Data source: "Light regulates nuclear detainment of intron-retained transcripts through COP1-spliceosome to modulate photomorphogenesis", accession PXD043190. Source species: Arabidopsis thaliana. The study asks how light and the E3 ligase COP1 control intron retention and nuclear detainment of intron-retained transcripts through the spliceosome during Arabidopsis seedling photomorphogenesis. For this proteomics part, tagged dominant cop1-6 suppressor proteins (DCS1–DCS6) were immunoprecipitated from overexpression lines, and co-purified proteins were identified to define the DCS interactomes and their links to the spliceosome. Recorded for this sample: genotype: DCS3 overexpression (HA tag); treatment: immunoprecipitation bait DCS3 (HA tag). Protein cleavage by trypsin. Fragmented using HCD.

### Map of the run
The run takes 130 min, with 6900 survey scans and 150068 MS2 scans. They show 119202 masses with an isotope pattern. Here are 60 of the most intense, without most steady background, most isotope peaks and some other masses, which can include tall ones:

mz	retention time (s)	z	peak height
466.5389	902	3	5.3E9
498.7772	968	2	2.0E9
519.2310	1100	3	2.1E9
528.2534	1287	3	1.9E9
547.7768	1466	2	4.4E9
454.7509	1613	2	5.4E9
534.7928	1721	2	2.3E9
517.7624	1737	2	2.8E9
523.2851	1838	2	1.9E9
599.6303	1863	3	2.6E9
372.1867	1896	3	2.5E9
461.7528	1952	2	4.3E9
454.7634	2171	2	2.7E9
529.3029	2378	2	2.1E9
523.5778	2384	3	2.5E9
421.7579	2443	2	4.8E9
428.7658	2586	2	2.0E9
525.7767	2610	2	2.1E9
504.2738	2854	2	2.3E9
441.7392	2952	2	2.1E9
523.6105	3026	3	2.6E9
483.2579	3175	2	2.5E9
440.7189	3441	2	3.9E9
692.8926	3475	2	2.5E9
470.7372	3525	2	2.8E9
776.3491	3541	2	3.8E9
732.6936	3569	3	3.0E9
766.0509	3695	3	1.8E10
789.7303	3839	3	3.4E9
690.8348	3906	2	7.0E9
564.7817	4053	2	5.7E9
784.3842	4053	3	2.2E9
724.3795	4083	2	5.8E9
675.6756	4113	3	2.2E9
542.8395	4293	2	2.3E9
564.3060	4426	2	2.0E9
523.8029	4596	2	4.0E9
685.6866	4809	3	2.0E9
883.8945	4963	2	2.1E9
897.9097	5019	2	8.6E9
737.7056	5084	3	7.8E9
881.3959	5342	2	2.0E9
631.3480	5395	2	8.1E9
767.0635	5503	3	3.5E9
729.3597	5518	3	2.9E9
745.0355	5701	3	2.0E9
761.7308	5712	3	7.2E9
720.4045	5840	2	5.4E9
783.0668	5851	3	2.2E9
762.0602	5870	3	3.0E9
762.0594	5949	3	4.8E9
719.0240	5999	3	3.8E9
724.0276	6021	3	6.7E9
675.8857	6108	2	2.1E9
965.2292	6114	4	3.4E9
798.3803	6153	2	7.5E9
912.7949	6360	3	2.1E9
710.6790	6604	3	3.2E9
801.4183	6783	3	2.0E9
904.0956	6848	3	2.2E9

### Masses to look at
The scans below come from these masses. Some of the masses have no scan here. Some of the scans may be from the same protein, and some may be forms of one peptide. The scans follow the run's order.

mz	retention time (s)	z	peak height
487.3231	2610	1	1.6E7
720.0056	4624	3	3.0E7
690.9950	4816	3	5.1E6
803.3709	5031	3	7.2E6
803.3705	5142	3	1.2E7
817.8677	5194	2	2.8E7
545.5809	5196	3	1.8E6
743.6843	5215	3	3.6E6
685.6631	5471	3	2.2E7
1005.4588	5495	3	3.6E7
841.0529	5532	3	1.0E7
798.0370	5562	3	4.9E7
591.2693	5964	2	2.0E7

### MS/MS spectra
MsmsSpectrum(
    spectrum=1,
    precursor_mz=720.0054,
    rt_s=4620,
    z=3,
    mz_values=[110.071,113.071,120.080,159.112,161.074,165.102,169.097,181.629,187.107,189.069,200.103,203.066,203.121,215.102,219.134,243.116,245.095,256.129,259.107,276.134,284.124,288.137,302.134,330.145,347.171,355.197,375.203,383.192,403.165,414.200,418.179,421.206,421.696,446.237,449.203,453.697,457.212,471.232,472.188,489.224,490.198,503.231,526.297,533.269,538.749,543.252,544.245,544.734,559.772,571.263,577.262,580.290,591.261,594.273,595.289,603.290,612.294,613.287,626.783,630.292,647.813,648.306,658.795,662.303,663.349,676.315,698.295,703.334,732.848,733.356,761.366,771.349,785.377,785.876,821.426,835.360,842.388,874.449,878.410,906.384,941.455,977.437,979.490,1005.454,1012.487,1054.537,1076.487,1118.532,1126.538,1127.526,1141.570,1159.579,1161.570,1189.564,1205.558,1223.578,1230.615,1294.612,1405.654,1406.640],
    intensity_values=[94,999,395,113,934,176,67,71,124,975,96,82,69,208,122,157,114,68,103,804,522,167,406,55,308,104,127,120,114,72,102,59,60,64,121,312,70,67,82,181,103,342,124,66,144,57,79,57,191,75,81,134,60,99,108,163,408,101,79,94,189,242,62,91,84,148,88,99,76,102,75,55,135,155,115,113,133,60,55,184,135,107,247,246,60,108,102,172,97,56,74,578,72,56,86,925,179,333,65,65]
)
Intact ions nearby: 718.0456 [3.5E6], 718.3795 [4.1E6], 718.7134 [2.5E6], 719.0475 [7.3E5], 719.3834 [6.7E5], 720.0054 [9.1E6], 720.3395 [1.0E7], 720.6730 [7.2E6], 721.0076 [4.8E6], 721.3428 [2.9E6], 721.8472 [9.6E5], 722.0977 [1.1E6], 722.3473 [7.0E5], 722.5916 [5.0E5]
Likeliest peptide: GMVDSVFQAPM(+15.99)GTGTHHAVLS
Confidence: 0.99
Protein: Ribulose bisphosphate carboxylase/oxygenase activase, chloroplastic (RCA, P10896)
Explained peaks: 110.07 = H immonium, 120.08 = F immonium, 161.07 = a2, 189.07 = b2, 219.13 = y2, 284.12 = internal VDS-H2O, 288.14 = b3, 302.13 = internal VDS, 347.17 = internal FQA, 375.20 = internal VFQ, 403.17 = b4, 446.24 = internal VFQA, 449.20 = internal DSVF, 472.19 = b5-H2O, 490.20 = b5, 526.30 = y5, 603.29 = y12-H2O 2+, 612.29 = y12 2+, 647.81 = y13 2+, 663.35 = y6, 703.33 = y14-NH3 2+, 785.38 = y15 2+, 785.88 = y15 2+ isotope, 821.43 = y8, 979.49 = y10, 1126.54 = y11, 1159.58 = y12-CH4SO, 1223.58 = y12, 1230.62 = y13-CH4SO, 1294.61 = y13, 1405.65 = y14-NH3

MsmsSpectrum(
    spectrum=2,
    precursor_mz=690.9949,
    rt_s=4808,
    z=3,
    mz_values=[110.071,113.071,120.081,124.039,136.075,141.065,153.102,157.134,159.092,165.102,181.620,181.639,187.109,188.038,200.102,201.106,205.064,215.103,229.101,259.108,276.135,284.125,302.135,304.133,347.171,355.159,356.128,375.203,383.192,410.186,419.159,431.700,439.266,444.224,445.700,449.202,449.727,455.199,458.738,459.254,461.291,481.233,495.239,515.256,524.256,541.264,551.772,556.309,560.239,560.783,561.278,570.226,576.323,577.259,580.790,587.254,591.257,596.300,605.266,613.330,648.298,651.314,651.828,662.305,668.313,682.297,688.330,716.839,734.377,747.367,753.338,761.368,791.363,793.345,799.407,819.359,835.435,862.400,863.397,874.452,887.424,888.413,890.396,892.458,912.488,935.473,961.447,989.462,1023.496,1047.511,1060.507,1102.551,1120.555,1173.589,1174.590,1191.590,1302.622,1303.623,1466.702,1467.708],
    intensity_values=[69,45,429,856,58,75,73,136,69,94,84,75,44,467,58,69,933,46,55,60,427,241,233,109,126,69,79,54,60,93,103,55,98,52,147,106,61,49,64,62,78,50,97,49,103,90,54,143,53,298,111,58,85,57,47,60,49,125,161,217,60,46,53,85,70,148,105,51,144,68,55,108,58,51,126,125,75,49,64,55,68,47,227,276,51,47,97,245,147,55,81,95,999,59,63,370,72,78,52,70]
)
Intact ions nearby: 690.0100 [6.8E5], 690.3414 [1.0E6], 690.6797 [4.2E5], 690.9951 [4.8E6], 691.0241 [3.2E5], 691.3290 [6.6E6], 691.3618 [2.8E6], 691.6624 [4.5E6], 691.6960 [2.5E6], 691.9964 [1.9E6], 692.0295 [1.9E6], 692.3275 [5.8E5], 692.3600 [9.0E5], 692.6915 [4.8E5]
Relative to scan 1, this peptide measures about 87.03 Da lighter. Shifted by that mass: that scan's y5 to 439.27 (y4 here), y6 to 576.32 (y5 here), y10 to 892.46 (y9 here).
Likeliest peptide: GM(+15.99)VDSVFQAPMGTGTHHAVL
Confidence: 0.99
Protein: Ribulose bisphosphate carboxylase/oxygenase activase, chloroplastic (RCA, P10896)
Explained peaks: 110.07 = H immonium, 120.08 = F immonium, 141.07 = b2-CH4SO, 187.11 = internal SV, 200.10 = internal QA, 201.11 = internal PM-CO, 205.06 = b2, 215.10 = internal VD, 229.10 = internal PM, 276.14 = a3, 284.13 = internal VDS-H2O, 302.14 = internal VDS, 304.13 = b3, 347.17 = internal FQA, 355.16 = b4-CH4SO, 375.20 = internal VFQ, 419.16 = b4, 439.27 = y4, 444.22 = internal FQAP, 449.20 = internal DSVF, 541.26 = b6-CH4SO, 551.77 = y11-H2O 2+, 560.78 = y11 2+, 576.32 = y5, 587.25 = b6-H2O, 596.30 = y12 2+, 605.27 = b6, 651.31 = y13-H2O 2+, 688.33 = b7-CH4SO, 835.44 = y8, 874.45 = y9-H2O, 887.42 = b9-CH4SO, 892.46 = y9, 961.45 = b19-H2O 2+, 1023.50 = y10, 1102.55 = y11-H2O, 1120.56 = y11, 1173.59 = y12-H2O, 1174.59 = y12-H2O isotope, 1191.59 = y12, 1302.62 = y13-NH3, 1303.62 = y13-NH3 isotope, 1466.70 = y14, 1467.71 = y14 isotope

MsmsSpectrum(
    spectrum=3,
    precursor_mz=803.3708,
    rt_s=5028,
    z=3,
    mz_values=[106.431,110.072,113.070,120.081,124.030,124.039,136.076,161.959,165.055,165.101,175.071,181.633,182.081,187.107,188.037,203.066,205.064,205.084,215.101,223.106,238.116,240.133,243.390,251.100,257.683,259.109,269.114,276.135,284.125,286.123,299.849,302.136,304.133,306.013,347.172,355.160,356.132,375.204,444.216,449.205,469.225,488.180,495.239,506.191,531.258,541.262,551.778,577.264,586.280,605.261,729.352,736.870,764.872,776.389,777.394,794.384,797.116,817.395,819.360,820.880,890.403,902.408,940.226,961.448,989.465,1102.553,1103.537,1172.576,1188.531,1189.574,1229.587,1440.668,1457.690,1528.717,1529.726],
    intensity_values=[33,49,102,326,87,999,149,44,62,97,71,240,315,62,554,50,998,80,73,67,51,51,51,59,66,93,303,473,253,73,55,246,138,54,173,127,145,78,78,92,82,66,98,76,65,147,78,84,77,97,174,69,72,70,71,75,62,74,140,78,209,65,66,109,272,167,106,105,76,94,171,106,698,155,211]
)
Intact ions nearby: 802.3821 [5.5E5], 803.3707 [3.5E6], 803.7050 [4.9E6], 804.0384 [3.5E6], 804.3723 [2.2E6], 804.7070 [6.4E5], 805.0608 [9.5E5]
Against scan 1, the neutral mass is about 250.10 Da heavier. Shifted by that mass: that scan's y2 to 469.23 (y4 here), y5 to 776.39 (y7 here), y10 to 1229.59 (y12 here).
Likeliest peptide: GM(+15.99)VDSVFQAPMGTGTHHAVLSSY
Confidence: 0.99
Protein: Ribulose bisphosphate carboxylase/oxygenase activase, chloroplastic (RCA, P10896)
Explained peaks: 110.07 = H immonium, 120.08 = F immonium, 136.08 = Y immonium, 175.07 = internal SS, 182.08 = y1, 187.11 = internal SV, 203.07 = internal DS, 205.06 = b2, 215.10 = internal VD, 240.13 = b3-CH4SO, 251.10 = y2-H2O, 269.11 = y2, 276.14 = a3, 284.13 = internal VDS-H2O, 286.12 = b3-H2O, 302.14 = internal VDS, 304.13 = b3, 347.17 = internal FQA, 355.16 = b4-CH4SO, 375.20 = internal VFQ, 449.21 = internal DSVF, 469.23 = y4, 488.18 = b5-H2O, 506.19 = b5, 541.26 = b6-CH4SO, 577.26 = a6, 605.26 = b6, 729.35 = y14 2+, 764.87 = y15 2+, 776.39 = y7, 961.45 = b19-H2O 2+, 1172.58 = y11, 1229.59 = y12, 1457.69 = y14, 1528.72 = y15, 1529.73 = y15 isotope

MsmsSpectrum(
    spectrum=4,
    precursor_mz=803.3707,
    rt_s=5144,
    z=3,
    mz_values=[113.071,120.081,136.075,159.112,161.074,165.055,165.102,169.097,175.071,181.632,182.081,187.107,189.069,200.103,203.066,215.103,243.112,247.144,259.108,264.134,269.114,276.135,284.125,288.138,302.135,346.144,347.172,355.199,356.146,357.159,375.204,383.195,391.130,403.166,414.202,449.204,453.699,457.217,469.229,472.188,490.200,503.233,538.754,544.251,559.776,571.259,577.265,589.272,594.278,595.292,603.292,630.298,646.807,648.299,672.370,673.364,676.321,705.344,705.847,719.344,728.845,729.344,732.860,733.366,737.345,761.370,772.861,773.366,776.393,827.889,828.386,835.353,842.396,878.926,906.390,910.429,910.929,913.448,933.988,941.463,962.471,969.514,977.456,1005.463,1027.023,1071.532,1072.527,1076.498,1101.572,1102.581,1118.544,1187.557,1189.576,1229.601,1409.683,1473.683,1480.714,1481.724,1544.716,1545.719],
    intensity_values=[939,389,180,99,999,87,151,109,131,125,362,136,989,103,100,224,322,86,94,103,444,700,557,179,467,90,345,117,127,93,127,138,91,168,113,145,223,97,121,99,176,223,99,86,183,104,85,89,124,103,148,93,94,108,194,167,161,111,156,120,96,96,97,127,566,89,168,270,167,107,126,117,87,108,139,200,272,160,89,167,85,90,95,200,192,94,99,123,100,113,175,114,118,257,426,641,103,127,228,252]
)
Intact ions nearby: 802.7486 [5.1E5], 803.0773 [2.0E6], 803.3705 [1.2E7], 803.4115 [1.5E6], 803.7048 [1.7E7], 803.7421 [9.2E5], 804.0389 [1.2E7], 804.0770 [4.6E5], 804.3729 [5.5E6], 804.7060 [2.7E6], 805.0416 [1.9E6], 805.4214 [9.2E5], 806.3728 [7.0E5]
Same precursor as scan 3, but 2 min later. A modification may sit on another residue here, which would move the fragments between the two sites. The peaks in common include scan 3's y1, y2, y4, y7 and y12.
Likeliest peptide: GMVDSVFQAPM(+15.99)GTGTHHAVLSSY
Confidence: 0.98
Protein: Ribulose bisphosphate carboxylase/oxygenase activase, chloroplastic (RCA, P10896)
Explained peaks: 120.08 = F immonium, 136.08 = Y immonium, 161.07 = a2, 182.08 = y1, 189.07 = b2, 269.11 = y2, 284.13 = internal VDS-H2O, 288.14 = b3, 302.14 = internal VDS, 346.14 = internal MVD, 347.17 = internal FQA, 356.15 = y3, 375.20 = internal VFQ, 403.17 = b4, 449.20 = internal DSVF, 469.23 = y4, 472.19 = b5-H2O, 490.20 = b5, 571.26 = b6-H2O, 589.27 = b6, 705.34 = y14-CH4SO 2+, 705.85 = y14-CH4SO 2+ isotope, 737.35 = y14 2+, 772.86 = y15 2+, 773.37 = y15 2+ isotope, 776.39 = y7, 827.89 = y16-H2O 2+, 828.39 = y16-NH3 2+, 910.43 = y17 2+, 910.93 = y17 2+ isotope, 913.45 = y8, 1071.53 = y10, 1072.53 = y10 isotope, 1229.60 = y12, 1409.68 = y14-CH4SO, 1473.68 = y14, 1480.71 = y15-CH4SO, 1481.72 = y15-CH4SO isotope, 1544.72 = y15, 1545.72 = y15 isotope

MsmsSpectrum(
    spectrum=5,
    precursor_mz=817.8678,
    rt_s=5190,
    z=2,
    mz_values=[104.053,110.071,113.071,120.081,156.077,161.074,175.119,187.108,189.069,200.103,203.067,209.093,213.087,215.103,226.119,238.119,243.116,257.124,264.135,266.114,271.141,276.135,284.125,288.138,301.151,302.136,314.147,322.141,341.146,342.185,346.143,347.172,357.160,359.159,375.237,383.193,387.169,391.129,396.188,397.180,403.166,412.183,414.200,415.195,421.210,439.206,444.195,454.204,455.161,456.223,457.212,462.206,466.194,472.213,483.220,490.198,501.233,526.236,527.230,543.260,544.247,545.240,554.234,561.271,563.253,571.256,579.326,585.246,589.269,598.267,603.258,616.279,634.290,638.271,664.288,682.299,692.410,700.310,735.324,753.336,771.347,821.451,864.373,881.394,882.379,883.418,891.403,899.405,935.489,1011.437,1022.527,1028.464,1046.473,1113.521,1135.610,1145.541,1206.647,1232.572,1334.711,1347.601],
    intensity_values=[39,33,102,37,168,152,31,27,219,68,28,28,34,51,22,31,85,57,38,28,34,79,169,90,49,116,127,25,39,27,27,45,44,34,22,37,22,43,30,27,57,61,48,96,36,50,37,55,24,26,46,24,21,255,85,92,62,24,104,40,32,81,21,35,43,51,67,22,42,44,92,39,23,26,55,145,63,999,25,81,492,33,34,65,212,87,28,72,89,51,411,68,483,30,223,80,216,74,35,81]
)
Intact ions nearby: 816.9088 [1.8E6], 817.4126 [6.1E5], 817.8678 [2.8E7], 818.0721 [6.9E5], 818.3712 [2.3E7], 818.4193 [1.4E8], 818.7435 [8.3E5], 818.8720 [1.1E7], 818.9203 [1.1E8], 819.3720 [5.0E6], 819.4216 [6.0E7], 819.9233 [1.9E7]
Compared with scan 1, the neutral mass is about 523.27 Da lighter. The peaks in common include scan 1's b2, b3, b4 and b5. Shifted by that mass: scan 1's y11 to 603.26 (y6 here), y12 to 700.31 (y7 here), y13 to 771.35 (y8 here).
Likeliest peptide: GMVDSVFQAPMGTGTH
Confidence: 0.99
Protein: Ribulose bisphosphate carboxylase/oxygenase activase, chloroplastic (RCA, P10896)
Explained peaks: 104.05 = M immonium, 110.07 = H immonium, 120.08 = F immonium, 156.08 = y1, 161.07 = a2, 187.11 = internal SV, 189.07 = b2, 200.10 = internal QA, 203.07 = internal DS, 215.10 = internal VD, 257.12 = y2, 276.14 = internal FQ, 284.13 = internal VDS-H2O, 288.14 = b3, 302.14 = internal VDS, 314.15 = y3, 346.14 = internal MVD, 347.17 = internal FQA, 357.16 = internal APMG, 387.17 = internal PMGT, 397.18 = y4-H2O, 403.17 = b4, 415.20 = y4, 444.20 = internal PMGTG, 454.20 = y5-H2O, 472.21 = y5, 490.20 = b5, 545.24 = internal PMGTGT, 561.27 = a6, 571.26 = b6-H2O, 585.25 = y6-H2O, 589.27 = b6, 603.26 = y6, 682.30 = y7-H2O, 700.31 = y7, 753.34 = y8-H2O, 771.35 = y8, 881.39 = y9-H2O, 882.38 = y9-NH3, 899.41 = y9, 1028.46 = y10-H2O, 1046.47 = y10, 1145.54 = y11, 1232.57 = y12, 1347.60 = y13

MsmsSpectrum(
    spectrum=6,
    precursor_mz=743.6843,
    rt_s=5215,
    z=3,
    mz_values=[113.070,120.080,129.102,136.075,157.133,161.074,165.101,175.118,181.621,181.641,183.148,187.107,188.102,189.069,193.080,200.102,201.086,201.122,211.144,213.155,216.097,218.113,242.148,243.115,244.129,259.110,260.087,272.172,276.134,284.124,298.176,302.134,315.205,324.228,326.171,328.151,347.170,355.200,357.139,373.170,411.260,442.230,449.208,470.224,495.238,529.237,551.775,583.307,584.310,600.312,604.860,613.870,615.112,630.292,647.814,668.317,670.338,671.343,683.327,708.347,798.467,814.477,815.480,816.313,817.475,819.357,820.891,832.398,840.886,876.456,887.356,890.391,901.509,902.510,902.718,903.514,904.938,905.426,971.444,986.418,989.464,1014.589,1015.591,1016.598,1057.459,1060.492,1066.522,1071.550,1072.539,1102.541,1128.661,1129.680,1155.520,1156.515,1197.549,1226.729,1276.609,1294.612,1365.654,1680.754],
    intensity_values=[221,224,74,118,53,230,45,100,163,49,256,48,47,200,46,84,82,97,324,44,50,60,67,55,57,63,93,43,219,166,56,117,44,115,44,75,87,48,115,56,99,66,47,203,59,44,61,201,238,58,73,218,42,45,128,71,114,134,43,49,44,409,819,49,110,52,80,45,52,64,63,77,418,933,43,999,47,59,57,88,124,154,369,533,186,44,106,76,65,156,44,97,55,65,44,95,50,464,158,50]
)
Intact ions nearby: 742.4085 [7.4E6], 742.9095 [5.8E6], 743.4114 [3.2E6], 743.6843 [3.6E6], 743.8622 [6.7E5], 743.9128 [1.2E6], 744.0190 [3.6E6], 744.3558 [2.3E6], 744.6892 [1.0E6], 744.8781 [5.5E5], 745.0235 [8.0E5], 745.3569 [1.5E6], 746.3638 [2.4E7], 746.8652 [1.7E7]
Relative to scan 5, the neutral mass is about 594.31 Da heavier. Recurring here: that scan's b2. Shifted by that mass: that scan's y5 to 1066.52 (y11 here), y6 to 1197.55 (y12 here), y7 to 1294.61 (y13 here), y8 to 1365.65 (y14 here).
Likeliest peptide: GMVDSVFQAPMGTGTHHAVLSS
Confidence: 0.85
Protein: Ribulose bisphosphate carboxylase/oxygenase activase, chloroplastic (RCA, P10896)
Explained peaks: 120.08 = F immonium, 161.07 = a2, 189.07 = b2, 193.08 = y2, 647.81 = y13 2+, 683.33 = y14 2+, 820.89 = y16 2+, 904.94 = y18-H2O 2+, 905.43 = y18-NH3 2+, 971.44 = y19 2+, 1066.52 = y11, 1197.55 = y12, 1276.61 = y13-H2O, 1294.61 = y13, 1365.65 = y14

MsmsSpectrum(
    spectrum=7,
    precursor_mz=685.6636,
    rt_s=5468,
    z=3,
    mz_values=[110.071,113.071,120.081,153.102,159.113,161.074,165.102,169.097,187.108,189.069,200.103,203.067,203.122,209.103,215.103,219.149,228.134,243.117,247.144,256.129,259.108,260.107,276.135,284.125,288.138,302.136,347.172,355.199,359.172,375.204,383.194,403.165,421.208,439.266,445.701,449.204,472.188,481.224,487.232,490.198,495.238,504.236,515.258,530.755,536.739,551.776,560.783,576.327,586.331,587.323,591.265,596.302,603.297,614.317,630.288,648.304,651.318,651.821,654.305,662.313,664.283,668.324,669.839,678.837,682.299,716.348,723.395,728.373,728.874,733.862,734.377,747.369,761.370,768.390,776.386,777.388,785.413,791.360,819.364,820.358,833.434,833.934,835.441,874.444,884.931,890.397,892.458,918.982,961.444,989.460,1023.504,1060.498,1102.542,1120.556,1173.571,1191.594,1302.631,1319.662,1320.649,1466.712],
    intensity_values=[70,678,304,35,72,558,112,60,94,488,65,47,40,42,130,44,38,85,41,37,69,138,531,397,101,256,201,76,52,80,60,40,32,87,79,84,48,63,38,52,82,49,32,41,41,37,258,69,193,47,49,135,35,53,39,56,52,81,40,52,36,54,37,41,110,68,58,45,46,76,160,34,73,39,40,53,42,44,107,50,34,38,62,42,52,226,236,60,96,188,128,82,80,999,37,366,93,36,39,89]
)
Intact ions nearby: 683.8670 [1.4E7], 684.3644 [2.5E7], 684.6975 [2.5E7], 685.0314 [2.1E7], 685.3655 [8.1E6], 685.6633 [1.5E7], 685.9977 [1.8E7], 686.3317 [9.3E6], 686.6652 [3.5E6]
Compared with scan 2, the neutral mass is about 15.99 Da lighter. The peaks in common include scan 2's y8, y9, y10, y11, y11 2+, y12, y12 2+ and y14. Shifted by that mass: that scan's b2 to 189.07, b3 to 288.14, b4 to 403.17.
Likeliest peptide: GMVDSVFQAPMGTGTHHAVL
Confidence: 0.99
Protein: Ribulose bisphosphate carboxylase/oxygenase activase, chloroplastic (RCA, P10896)
Explained peaks: 110.07 = H immonium, 120.08 = F immonium, 159.11 = internal SV-CO, 161.07 = a2, 169.10 = internal AP, 187.11 = internal SV, 189.07 = b2, 200.10 = internal QA, 203.07 = internal DS, 209.10 = internal HA, 215.10 = internal VD, 219.15 = internal VF-CO, 247.14 = internal VF, 276.14 = internal FQ, 284.13 = internal VDS-H2O, 288.14 = b3, 302.14 = internal VDS, 347.17 = internal FQA, 375.20 = internal VFQ, 403.17 = b4, 439.27 = y4, 449.20 = internal DSVF, 472.19 = b5-H2O, 490.20 = b5, 551.78 = y11-H2O 2+, 560.78 = y11 2+, 576.33 = y5, 596.30 = y12 2+, 651.32 = y13-H2O 2+, 651.82 = y13-NH3 2+, 733.86 = y14 2+, 835.44 = y8, 874.44 = y9-H2O, 892.46 = y9, 1023.50 = y10, 1102.54 = y11-H2O, 1120.56 = y11, 1173.57 = y12-H2O, 1191.59 = y12, 1302.63 = y13-NH3, 1319.66 = y13, 1466.71 = y14

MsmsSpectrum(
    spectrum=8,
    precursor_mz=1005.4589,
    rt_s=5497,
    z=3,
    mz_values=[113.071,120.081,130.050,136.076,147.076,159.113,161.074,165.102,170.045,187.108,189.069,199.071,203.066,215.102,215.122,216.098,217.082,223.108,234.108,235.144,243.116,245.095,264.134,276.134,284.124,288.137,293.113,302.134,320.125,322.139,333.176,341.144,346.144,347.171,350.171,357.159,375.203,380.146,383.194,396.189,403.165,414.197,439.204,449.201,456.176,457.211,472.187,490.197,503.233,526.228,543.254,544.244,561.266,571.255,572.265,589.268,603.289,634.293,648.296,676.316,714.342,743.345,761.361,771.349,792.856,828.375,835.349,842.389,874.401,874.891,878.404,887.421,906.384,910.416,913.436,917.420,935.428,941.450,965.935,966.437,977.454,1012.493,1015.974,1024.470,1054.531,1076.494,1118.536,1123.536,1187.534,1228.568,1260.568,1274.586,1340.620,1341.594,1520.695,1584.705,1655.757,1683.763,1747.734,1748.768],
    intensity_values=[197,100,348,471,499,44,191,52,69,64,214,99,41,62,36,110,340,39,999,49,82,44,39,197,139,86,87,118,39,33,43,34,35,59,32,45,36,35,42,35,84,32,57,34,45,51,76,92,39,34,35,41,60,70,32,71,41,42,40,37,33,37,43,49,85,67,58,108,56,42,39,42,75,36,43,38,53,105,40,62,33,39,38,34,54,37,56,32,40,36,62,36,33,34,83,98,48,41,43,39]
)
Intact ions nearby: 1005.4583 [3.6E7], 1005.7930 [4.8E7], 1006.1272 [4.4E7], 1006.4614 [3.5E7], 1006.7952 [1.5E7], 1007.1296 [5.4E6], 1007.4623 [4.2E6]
Against scan 4, this peptide measures about 606.26 Da heavier. Shared peaks include that scan's b2, b3, b4, b5 and b6.
Likeliest peptide: GMVDSVFQAPM(+15.99)GTGTHHAVLSSYEYVSQ
Confidence: 0.80
Protein: Ribulose bisphosphate carboxylase/oxygenase activase, chloroplastic (RCA, P10896), if the peptide is right
Explained peaks: 120.08 = F immonium, 130.05 = y1-NH3, 136.08 = Y immonium, 147.08 = y1, 159.11 = internal SV-CO, 161.07 = a2, 187.11 = internal SV, 189.07 = b2, 203.07 = internal DS, 215.10 = internal VD, 216.10 = y2-H2O, 217.08 = y2-NH3, 234.11 = y2, 245.10 = internal PM(+15.99), 276.13 = internal FQ, 284.12 = internal VDS-H2O, 288.14 = b3, 293.11 = internal YE, 302.13 = internal VDS, 333.18 = y3, 346.14 = internal MVD, 347.17 = internal FQA, 350.17 = internal YVS, 375.20 = internal VFQ, 380.15 = internal SYE, 403.17 = b4, 449.20 = internal DSVF, 456.18 = internal YEY, 472.19 = b5-H2O, 490.20 = b5, 561.27 = a6, 571.26 = b6-H2O, 589.27 = b6, 917.42 = b9-H2O, 935.43 = b9, 1228.57 = y11-NH3, 1341.59 = b25 2+

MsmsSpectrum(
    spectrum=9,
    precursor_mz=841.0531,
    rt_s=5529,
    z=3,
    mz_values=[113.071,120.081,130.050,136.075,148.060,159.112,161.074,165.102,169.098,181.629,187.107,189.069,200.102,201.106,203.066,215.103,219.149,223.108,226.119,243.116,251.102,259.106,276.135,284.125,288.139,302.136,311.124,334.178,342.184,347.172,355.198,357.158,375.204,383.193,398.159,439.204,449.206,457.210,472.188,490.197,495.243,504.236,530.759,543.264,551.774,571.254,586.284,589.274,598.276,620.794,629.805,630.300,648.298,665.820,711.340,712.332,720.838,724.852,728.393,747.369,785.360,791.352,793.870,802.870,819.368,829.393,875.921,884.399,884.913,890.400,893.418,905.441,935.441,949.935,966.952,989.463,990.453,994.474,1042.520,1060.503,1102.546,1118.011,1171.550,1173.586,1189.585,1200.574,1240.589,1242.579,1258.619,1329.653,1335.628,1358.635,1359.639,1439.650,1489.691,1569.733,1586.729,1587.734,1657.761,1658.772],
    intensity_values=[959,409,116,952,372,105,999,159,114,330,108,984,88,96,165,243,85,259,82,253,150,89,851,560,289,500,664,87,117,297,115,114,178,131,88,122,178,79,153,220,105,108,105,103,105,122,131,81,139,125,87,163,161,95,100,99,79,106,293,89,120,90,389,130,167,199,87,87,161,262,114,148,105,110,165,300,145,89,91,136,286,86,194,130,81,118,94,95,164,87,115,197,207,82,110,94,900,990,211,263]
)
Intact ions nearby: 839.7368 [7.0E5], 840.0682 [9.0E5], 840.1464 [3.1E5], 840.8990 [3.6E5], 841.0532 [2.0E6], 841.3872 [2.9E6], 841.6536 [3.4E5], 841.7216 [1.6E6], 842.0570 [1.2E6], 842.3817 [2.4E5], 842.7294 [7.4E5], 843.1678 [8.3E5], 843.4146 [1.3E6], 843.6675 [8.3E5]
Relative to scan 6, this peptide measures about 292.11 Da heavier. Shared peaks include that scan's b2. Shifted by that mass, divided by the ion's charge: scan 6's y11 to 1358.64 (y13 here), y13 to 1586.73 (y15 here), y13 2+ to 793.87 (y15 2+ here), y14 to 1657.76 (y16 here), y14 2+ to 829.39 (y16 2+ here).
Likeliest peptide: GMVDSVFQAPMGTGTHHAVLSSYE
Confidence: 0.99
Protein: Ribulose bisphosphate carboxylase/oxygenase activase, chloroplastic (RCA, P10896)
Explained peaks: 120.08 = F immonium, 130.05 = y1-H2O, 136.08 = Y immonium, 148.06 = y1, 161.07 = a2, 189.07 = b2, 284.13 = internal VDS-H2O, 288.14 = b3, 302.14 = internal VDS, 311.12 = y2, 334.18 = internal SVF, 347.17 = internal FQA, 357.16 = internal APMG, 375.20 = internal VFQ, 398.16 = y3, 449.21 = internal DSVF, 472.19 = b5-H2O, 490.20 = b5, 571.25 = b6-H2O, 589.27 = b6, 598.28 = y5, 793.87 = y15 2+, 829.39 = y16 2+, 884.40 = y17-H2O 2+, 884.91 = y17-NH3 2+, 893.42 = y17 2+, 905.44 = y8, 935.44 = b9, 966.95 = y18 2+, 1200.57 = y11, 1358.64 = y13, 1359.64 = y13 isotope, 1489.69 = y14, 1586.73 = y15, 1587.73 = y15 isotope, 1657.76 = y16, 1658.77 = y16 isotope

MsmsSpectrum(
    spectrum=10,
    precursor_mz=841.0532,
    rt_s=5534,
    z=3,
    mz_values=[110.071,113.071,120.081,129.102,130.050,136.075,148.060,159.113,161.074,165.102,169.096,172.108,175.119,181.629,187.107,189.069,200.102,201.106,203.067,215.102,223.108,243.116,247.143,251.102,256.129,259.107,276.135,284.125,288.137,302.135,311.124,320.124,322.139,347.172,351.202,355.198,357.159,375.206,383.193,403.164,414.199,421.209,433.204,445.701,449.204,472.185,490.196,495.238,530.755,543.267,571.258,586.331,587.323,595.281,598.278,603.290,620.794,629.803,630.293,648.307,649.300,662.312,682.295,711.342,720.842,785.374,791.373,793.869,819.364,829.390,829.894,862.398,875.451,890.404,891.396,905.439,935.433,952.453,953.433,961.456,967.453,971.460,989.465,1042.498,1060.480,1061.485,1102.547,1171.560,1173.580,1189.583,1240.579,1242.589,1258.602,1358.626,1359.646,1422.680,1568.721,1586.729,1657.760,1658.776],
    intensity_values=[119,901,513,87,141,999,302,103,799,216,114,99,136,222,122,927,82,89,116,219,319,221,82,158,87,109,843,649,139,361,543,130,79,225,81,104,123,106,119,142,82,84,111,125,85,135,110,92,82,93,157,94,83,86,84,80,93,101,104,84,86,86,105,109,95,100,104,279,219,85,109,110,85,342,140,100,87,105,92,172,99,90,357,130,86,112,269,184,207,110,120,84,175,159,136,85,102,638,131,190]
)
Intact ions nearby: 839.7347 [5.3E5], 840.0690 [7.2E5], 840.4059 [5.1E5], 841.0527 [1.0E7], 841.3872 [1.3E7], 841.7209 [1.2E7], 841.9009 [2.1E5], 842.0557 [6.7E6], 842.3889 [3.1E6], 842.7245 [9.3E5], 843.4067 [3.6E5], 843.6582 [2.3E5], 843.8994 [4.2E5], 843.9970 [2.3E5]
Same precursor as scan 9 and at about the same time. The peaks in common include that scan's y2, y5, y8, y13, y15, y15 2+, y16 and y16 2+.
Likeliest peptide: GMVDSVFQAPMGTGTHHAVLSSYE
Confidence: 0.99
Protein: Ribulose bisphosphate carboxylase/oxygenase activase, chloroplastic (RCA, P10896)
Explained peaks: 110.07 = H immonium, 120.08 = F immonium, 130.05 = y1-H2O, 136.08 = Y immonium, 148.06 = y1, 161.07 = a2, 189.07 = b2, 284.13 = internal VDS-H2O, 288.14 = b3, 302.14 = internal VDS, 311.12 = y2, 347.17 = internal FQA, 357.16 = internal APMG, 375.21 = internal VFQ, 403.16 = b4, 449.20 = internal DSVF, 472.19 = b5-H2O, 490.20 = b5, 571.26 = b6-H2O, 598.28 = y5, 793.87 = y15 2+, 829.39 = y16 2+, 829.89 = y16 2+ isotope, 905.44 = y8, 935.43 = b9, 953.43 = b19-H2O 2+, 1042.50 = y9, 1358.63 = y13, 1568.72 = y15-H2O, 1586.73 = y15, 1657.76 = y16, 1658.78 = y16 isotope

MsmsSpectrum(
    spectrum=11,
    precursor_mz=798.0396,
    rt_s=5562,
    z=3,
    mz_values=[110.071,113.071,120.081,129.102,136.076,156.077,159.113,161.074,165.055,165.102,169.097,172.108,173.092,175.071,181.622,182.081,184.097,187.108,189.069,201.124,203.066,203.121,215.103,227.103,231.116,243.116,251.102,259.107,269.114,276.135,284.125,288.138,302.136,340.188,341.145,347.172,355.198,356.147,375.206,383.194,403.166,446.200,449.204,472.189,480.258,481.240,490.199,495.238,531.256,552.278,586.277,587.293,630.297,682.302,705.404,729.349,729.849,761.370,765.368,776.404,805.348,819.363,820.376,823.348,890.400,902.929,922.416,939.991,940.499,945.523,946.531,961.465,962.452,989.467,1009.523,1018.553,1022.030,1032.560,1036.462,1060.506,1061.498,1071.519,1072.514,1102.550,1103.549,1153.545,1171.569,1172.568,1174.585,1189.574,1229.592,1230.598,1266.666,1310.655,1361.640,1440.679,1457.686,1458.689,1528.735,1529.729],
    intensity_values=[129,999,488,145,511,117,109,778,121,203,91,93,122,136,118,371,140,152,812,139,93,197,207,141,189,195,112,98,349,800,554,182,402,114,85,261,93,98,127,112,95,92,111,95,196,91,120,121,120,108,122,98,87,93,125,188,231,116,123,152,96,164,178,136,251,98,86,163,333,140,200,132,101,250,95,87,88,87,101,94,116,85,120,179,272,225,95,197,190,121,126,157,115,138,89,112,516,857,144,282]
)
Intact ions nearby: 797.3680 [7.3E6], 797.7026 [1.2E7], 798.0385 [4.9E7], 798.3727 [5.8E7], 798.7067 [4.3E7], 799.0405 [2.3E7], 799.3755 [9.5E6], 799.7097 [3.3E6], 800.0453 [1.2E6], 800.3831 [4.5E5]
Against scan 4, this peptide measures about 15.99 Da lighter. Shared peaks include scan 4's b4, b5, y1, y2, y3, y7, y10 and y12. Moved by the same mass, divided by the ion's charge: that scan's y14 to 1457.69, y14 2+ to 729.35, y15 to 1528.74.
Likeliest peptide: GMVDSVFQAPMGTGTHHAVLSSY
Confidence: 0.99
Protein: Ribulose bisphosphate carboxylase/oxygenase activase, chloroplastic (RCA, P10896)
Explained peaks: 110.07 = H immonium, 120.08 = F immonium, 136.08 = Y immonium, 161.07 = a2, 182.08 = y1, 189.07 = b2, 251.10 = y2-H2O, 269.11 = y2, 284.13 = internal VDS-H2O, 288.14 = b3, 302.14 = internal VDS, 347.17 = internal FQA, 356.15 = y3, 375.21 = internal VFQ, 403.17 = b4, 449.20 = internal DSVF, 472.19 = b5-H2O, 490.20 = b5, 729.35 = y14 2+, 729.85 = y14 2+ isotope, 776.40 = y7, 820.38 = y16-NH3 2+, 962.45 = b19 2+, 1071.52 = y10, 1172.57 = y11, 1229.59 = y12, 1230.60 = y12 isotope, 1457.69 = y14, 1458.69 = y14 isotope, 1528.74 = y15

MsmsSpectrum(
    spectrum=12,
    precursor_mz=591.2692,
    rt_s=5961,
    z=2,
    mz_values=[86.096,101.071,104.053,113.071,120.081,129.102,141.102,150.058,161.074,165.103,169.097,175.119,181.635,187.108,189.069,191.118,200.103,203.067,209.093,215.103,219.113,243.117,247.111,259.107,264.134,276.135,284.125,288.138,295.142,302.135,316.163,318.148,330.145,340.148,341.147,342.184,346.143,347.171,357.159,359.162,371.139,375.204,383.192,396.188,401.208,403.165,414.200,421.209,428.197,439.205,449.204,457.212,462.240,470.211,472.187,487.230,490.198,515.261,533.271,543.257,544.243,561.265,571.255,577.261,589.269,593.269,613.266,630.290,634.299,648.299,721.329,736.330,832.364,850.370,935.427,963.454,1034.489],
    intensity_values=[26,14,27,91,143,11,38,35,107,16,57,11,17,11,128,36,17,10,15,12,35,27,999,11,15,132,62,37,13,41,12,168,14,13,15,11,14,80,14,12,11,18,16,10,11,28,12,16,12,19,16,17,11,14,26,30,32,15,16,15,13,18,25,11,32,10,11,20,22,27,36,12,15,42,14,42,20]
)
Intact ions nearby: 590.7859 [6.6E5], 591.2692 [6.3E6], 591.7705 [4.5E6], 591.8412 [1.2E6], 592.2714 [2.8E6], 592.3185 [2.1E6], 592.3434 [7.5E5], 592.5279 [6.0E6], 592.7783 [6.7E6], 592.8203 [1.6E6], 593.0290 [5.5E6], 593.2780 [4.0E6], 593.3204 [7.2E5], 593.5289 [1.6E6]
Against scan 5, this peptide measures about 453.20 Da lighter. The peaks in common include that scan's b2, b3, b4, b5 and b6. Shifted by that mass: scan 5's y6 to 150.06 (y1 here), y7 to 247.11 (y2 here), y8 to 318.15 (y3 here).
Likeliest peptide: GMVDSVFQAPM
Confidence: 0.99
Protein: Ribulose bisphosphate carboxylase/oxygenase activase, chloroplastic (RCA, P10896)
Explained peaks: 101.07 = Q immonium, 104.05 = M immonium, 120.08 = F immonium, 141.10 = internal AP-CO, 150.06 = y1, 161.07 = a2, 169.10 = internal AP, 187.11 = internal SV, 189.07 = b2, 200.10 = internal QA, 203.07 = internal DS, 215.10 = internal VD, 247.11 = y2, 276.14 = internal FQ, 284.13 = internal VDS-H2O, 288.14 = b3, 302.14 = internal VDS, 318.15 = y3, 346.14 = internal MVD, 347.17 = internal FQA, 375.20 = internal VFQ, 403.17 = b4, 428.20 = y4-H2O, 449.20 = internal DSVF, 472.19 = b5-H2O, 490.20 = b5, 571.26 = b6-H2O, 589.27 = b6, 736.33 = b7, 935.43 = b9

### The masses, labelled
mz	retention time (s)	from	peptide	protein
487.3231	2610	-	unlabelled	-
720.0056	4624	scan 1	GMVDSVFQAPM(+15.99)GTGTHHAVLS	RCA
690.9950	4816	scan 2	GM(+15.99)VDSVFQAPMGTGTHHAVL	RCA
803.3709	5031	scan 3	GM(+15.99)VDSVFQAPMGTGTHHAVLSSY	RCA
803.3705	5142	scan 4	GMVDSVFQAPM(+15.99)GTGTHHAVLSSY	RCA
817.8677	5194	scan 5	GMVDSVFQAPMGTGTH	RCA
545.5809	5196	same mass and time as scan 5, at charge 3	GMVDSVFQAPMGTGTH	RCA
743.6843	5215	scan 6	GMVDSVFQAPMGTGTHHAVLSS	RCA
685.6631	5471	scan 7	GMVDSVFQAPMGTGTHHAVL	RCA
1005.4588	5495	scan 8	GMVDSVFQAPM(+15.99)GTGTHHAVLSSYEYVSQ (uncertain)	RCA, if the peptide is right
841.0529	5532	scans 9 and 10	GMVDSVFQAPMGTGTHHAVLSSYE	RCA
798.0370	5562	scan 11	GMVDSVFQAPMGTGTHHAVLSSY	RCA
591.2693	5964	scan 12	GMVDSVFQAPM	RCA

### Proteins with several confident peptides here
- Scans 1, 2, 3, 4, 5, 6, 7, 9, 10, 11 and 12: 7 peptides of Ribulose bisphosphate carboxylase/oxygenase activase, chloroplastic (RCA, P10896). These scans cover residues 90-113 of its 474 residues. Scan 8 may belong here too.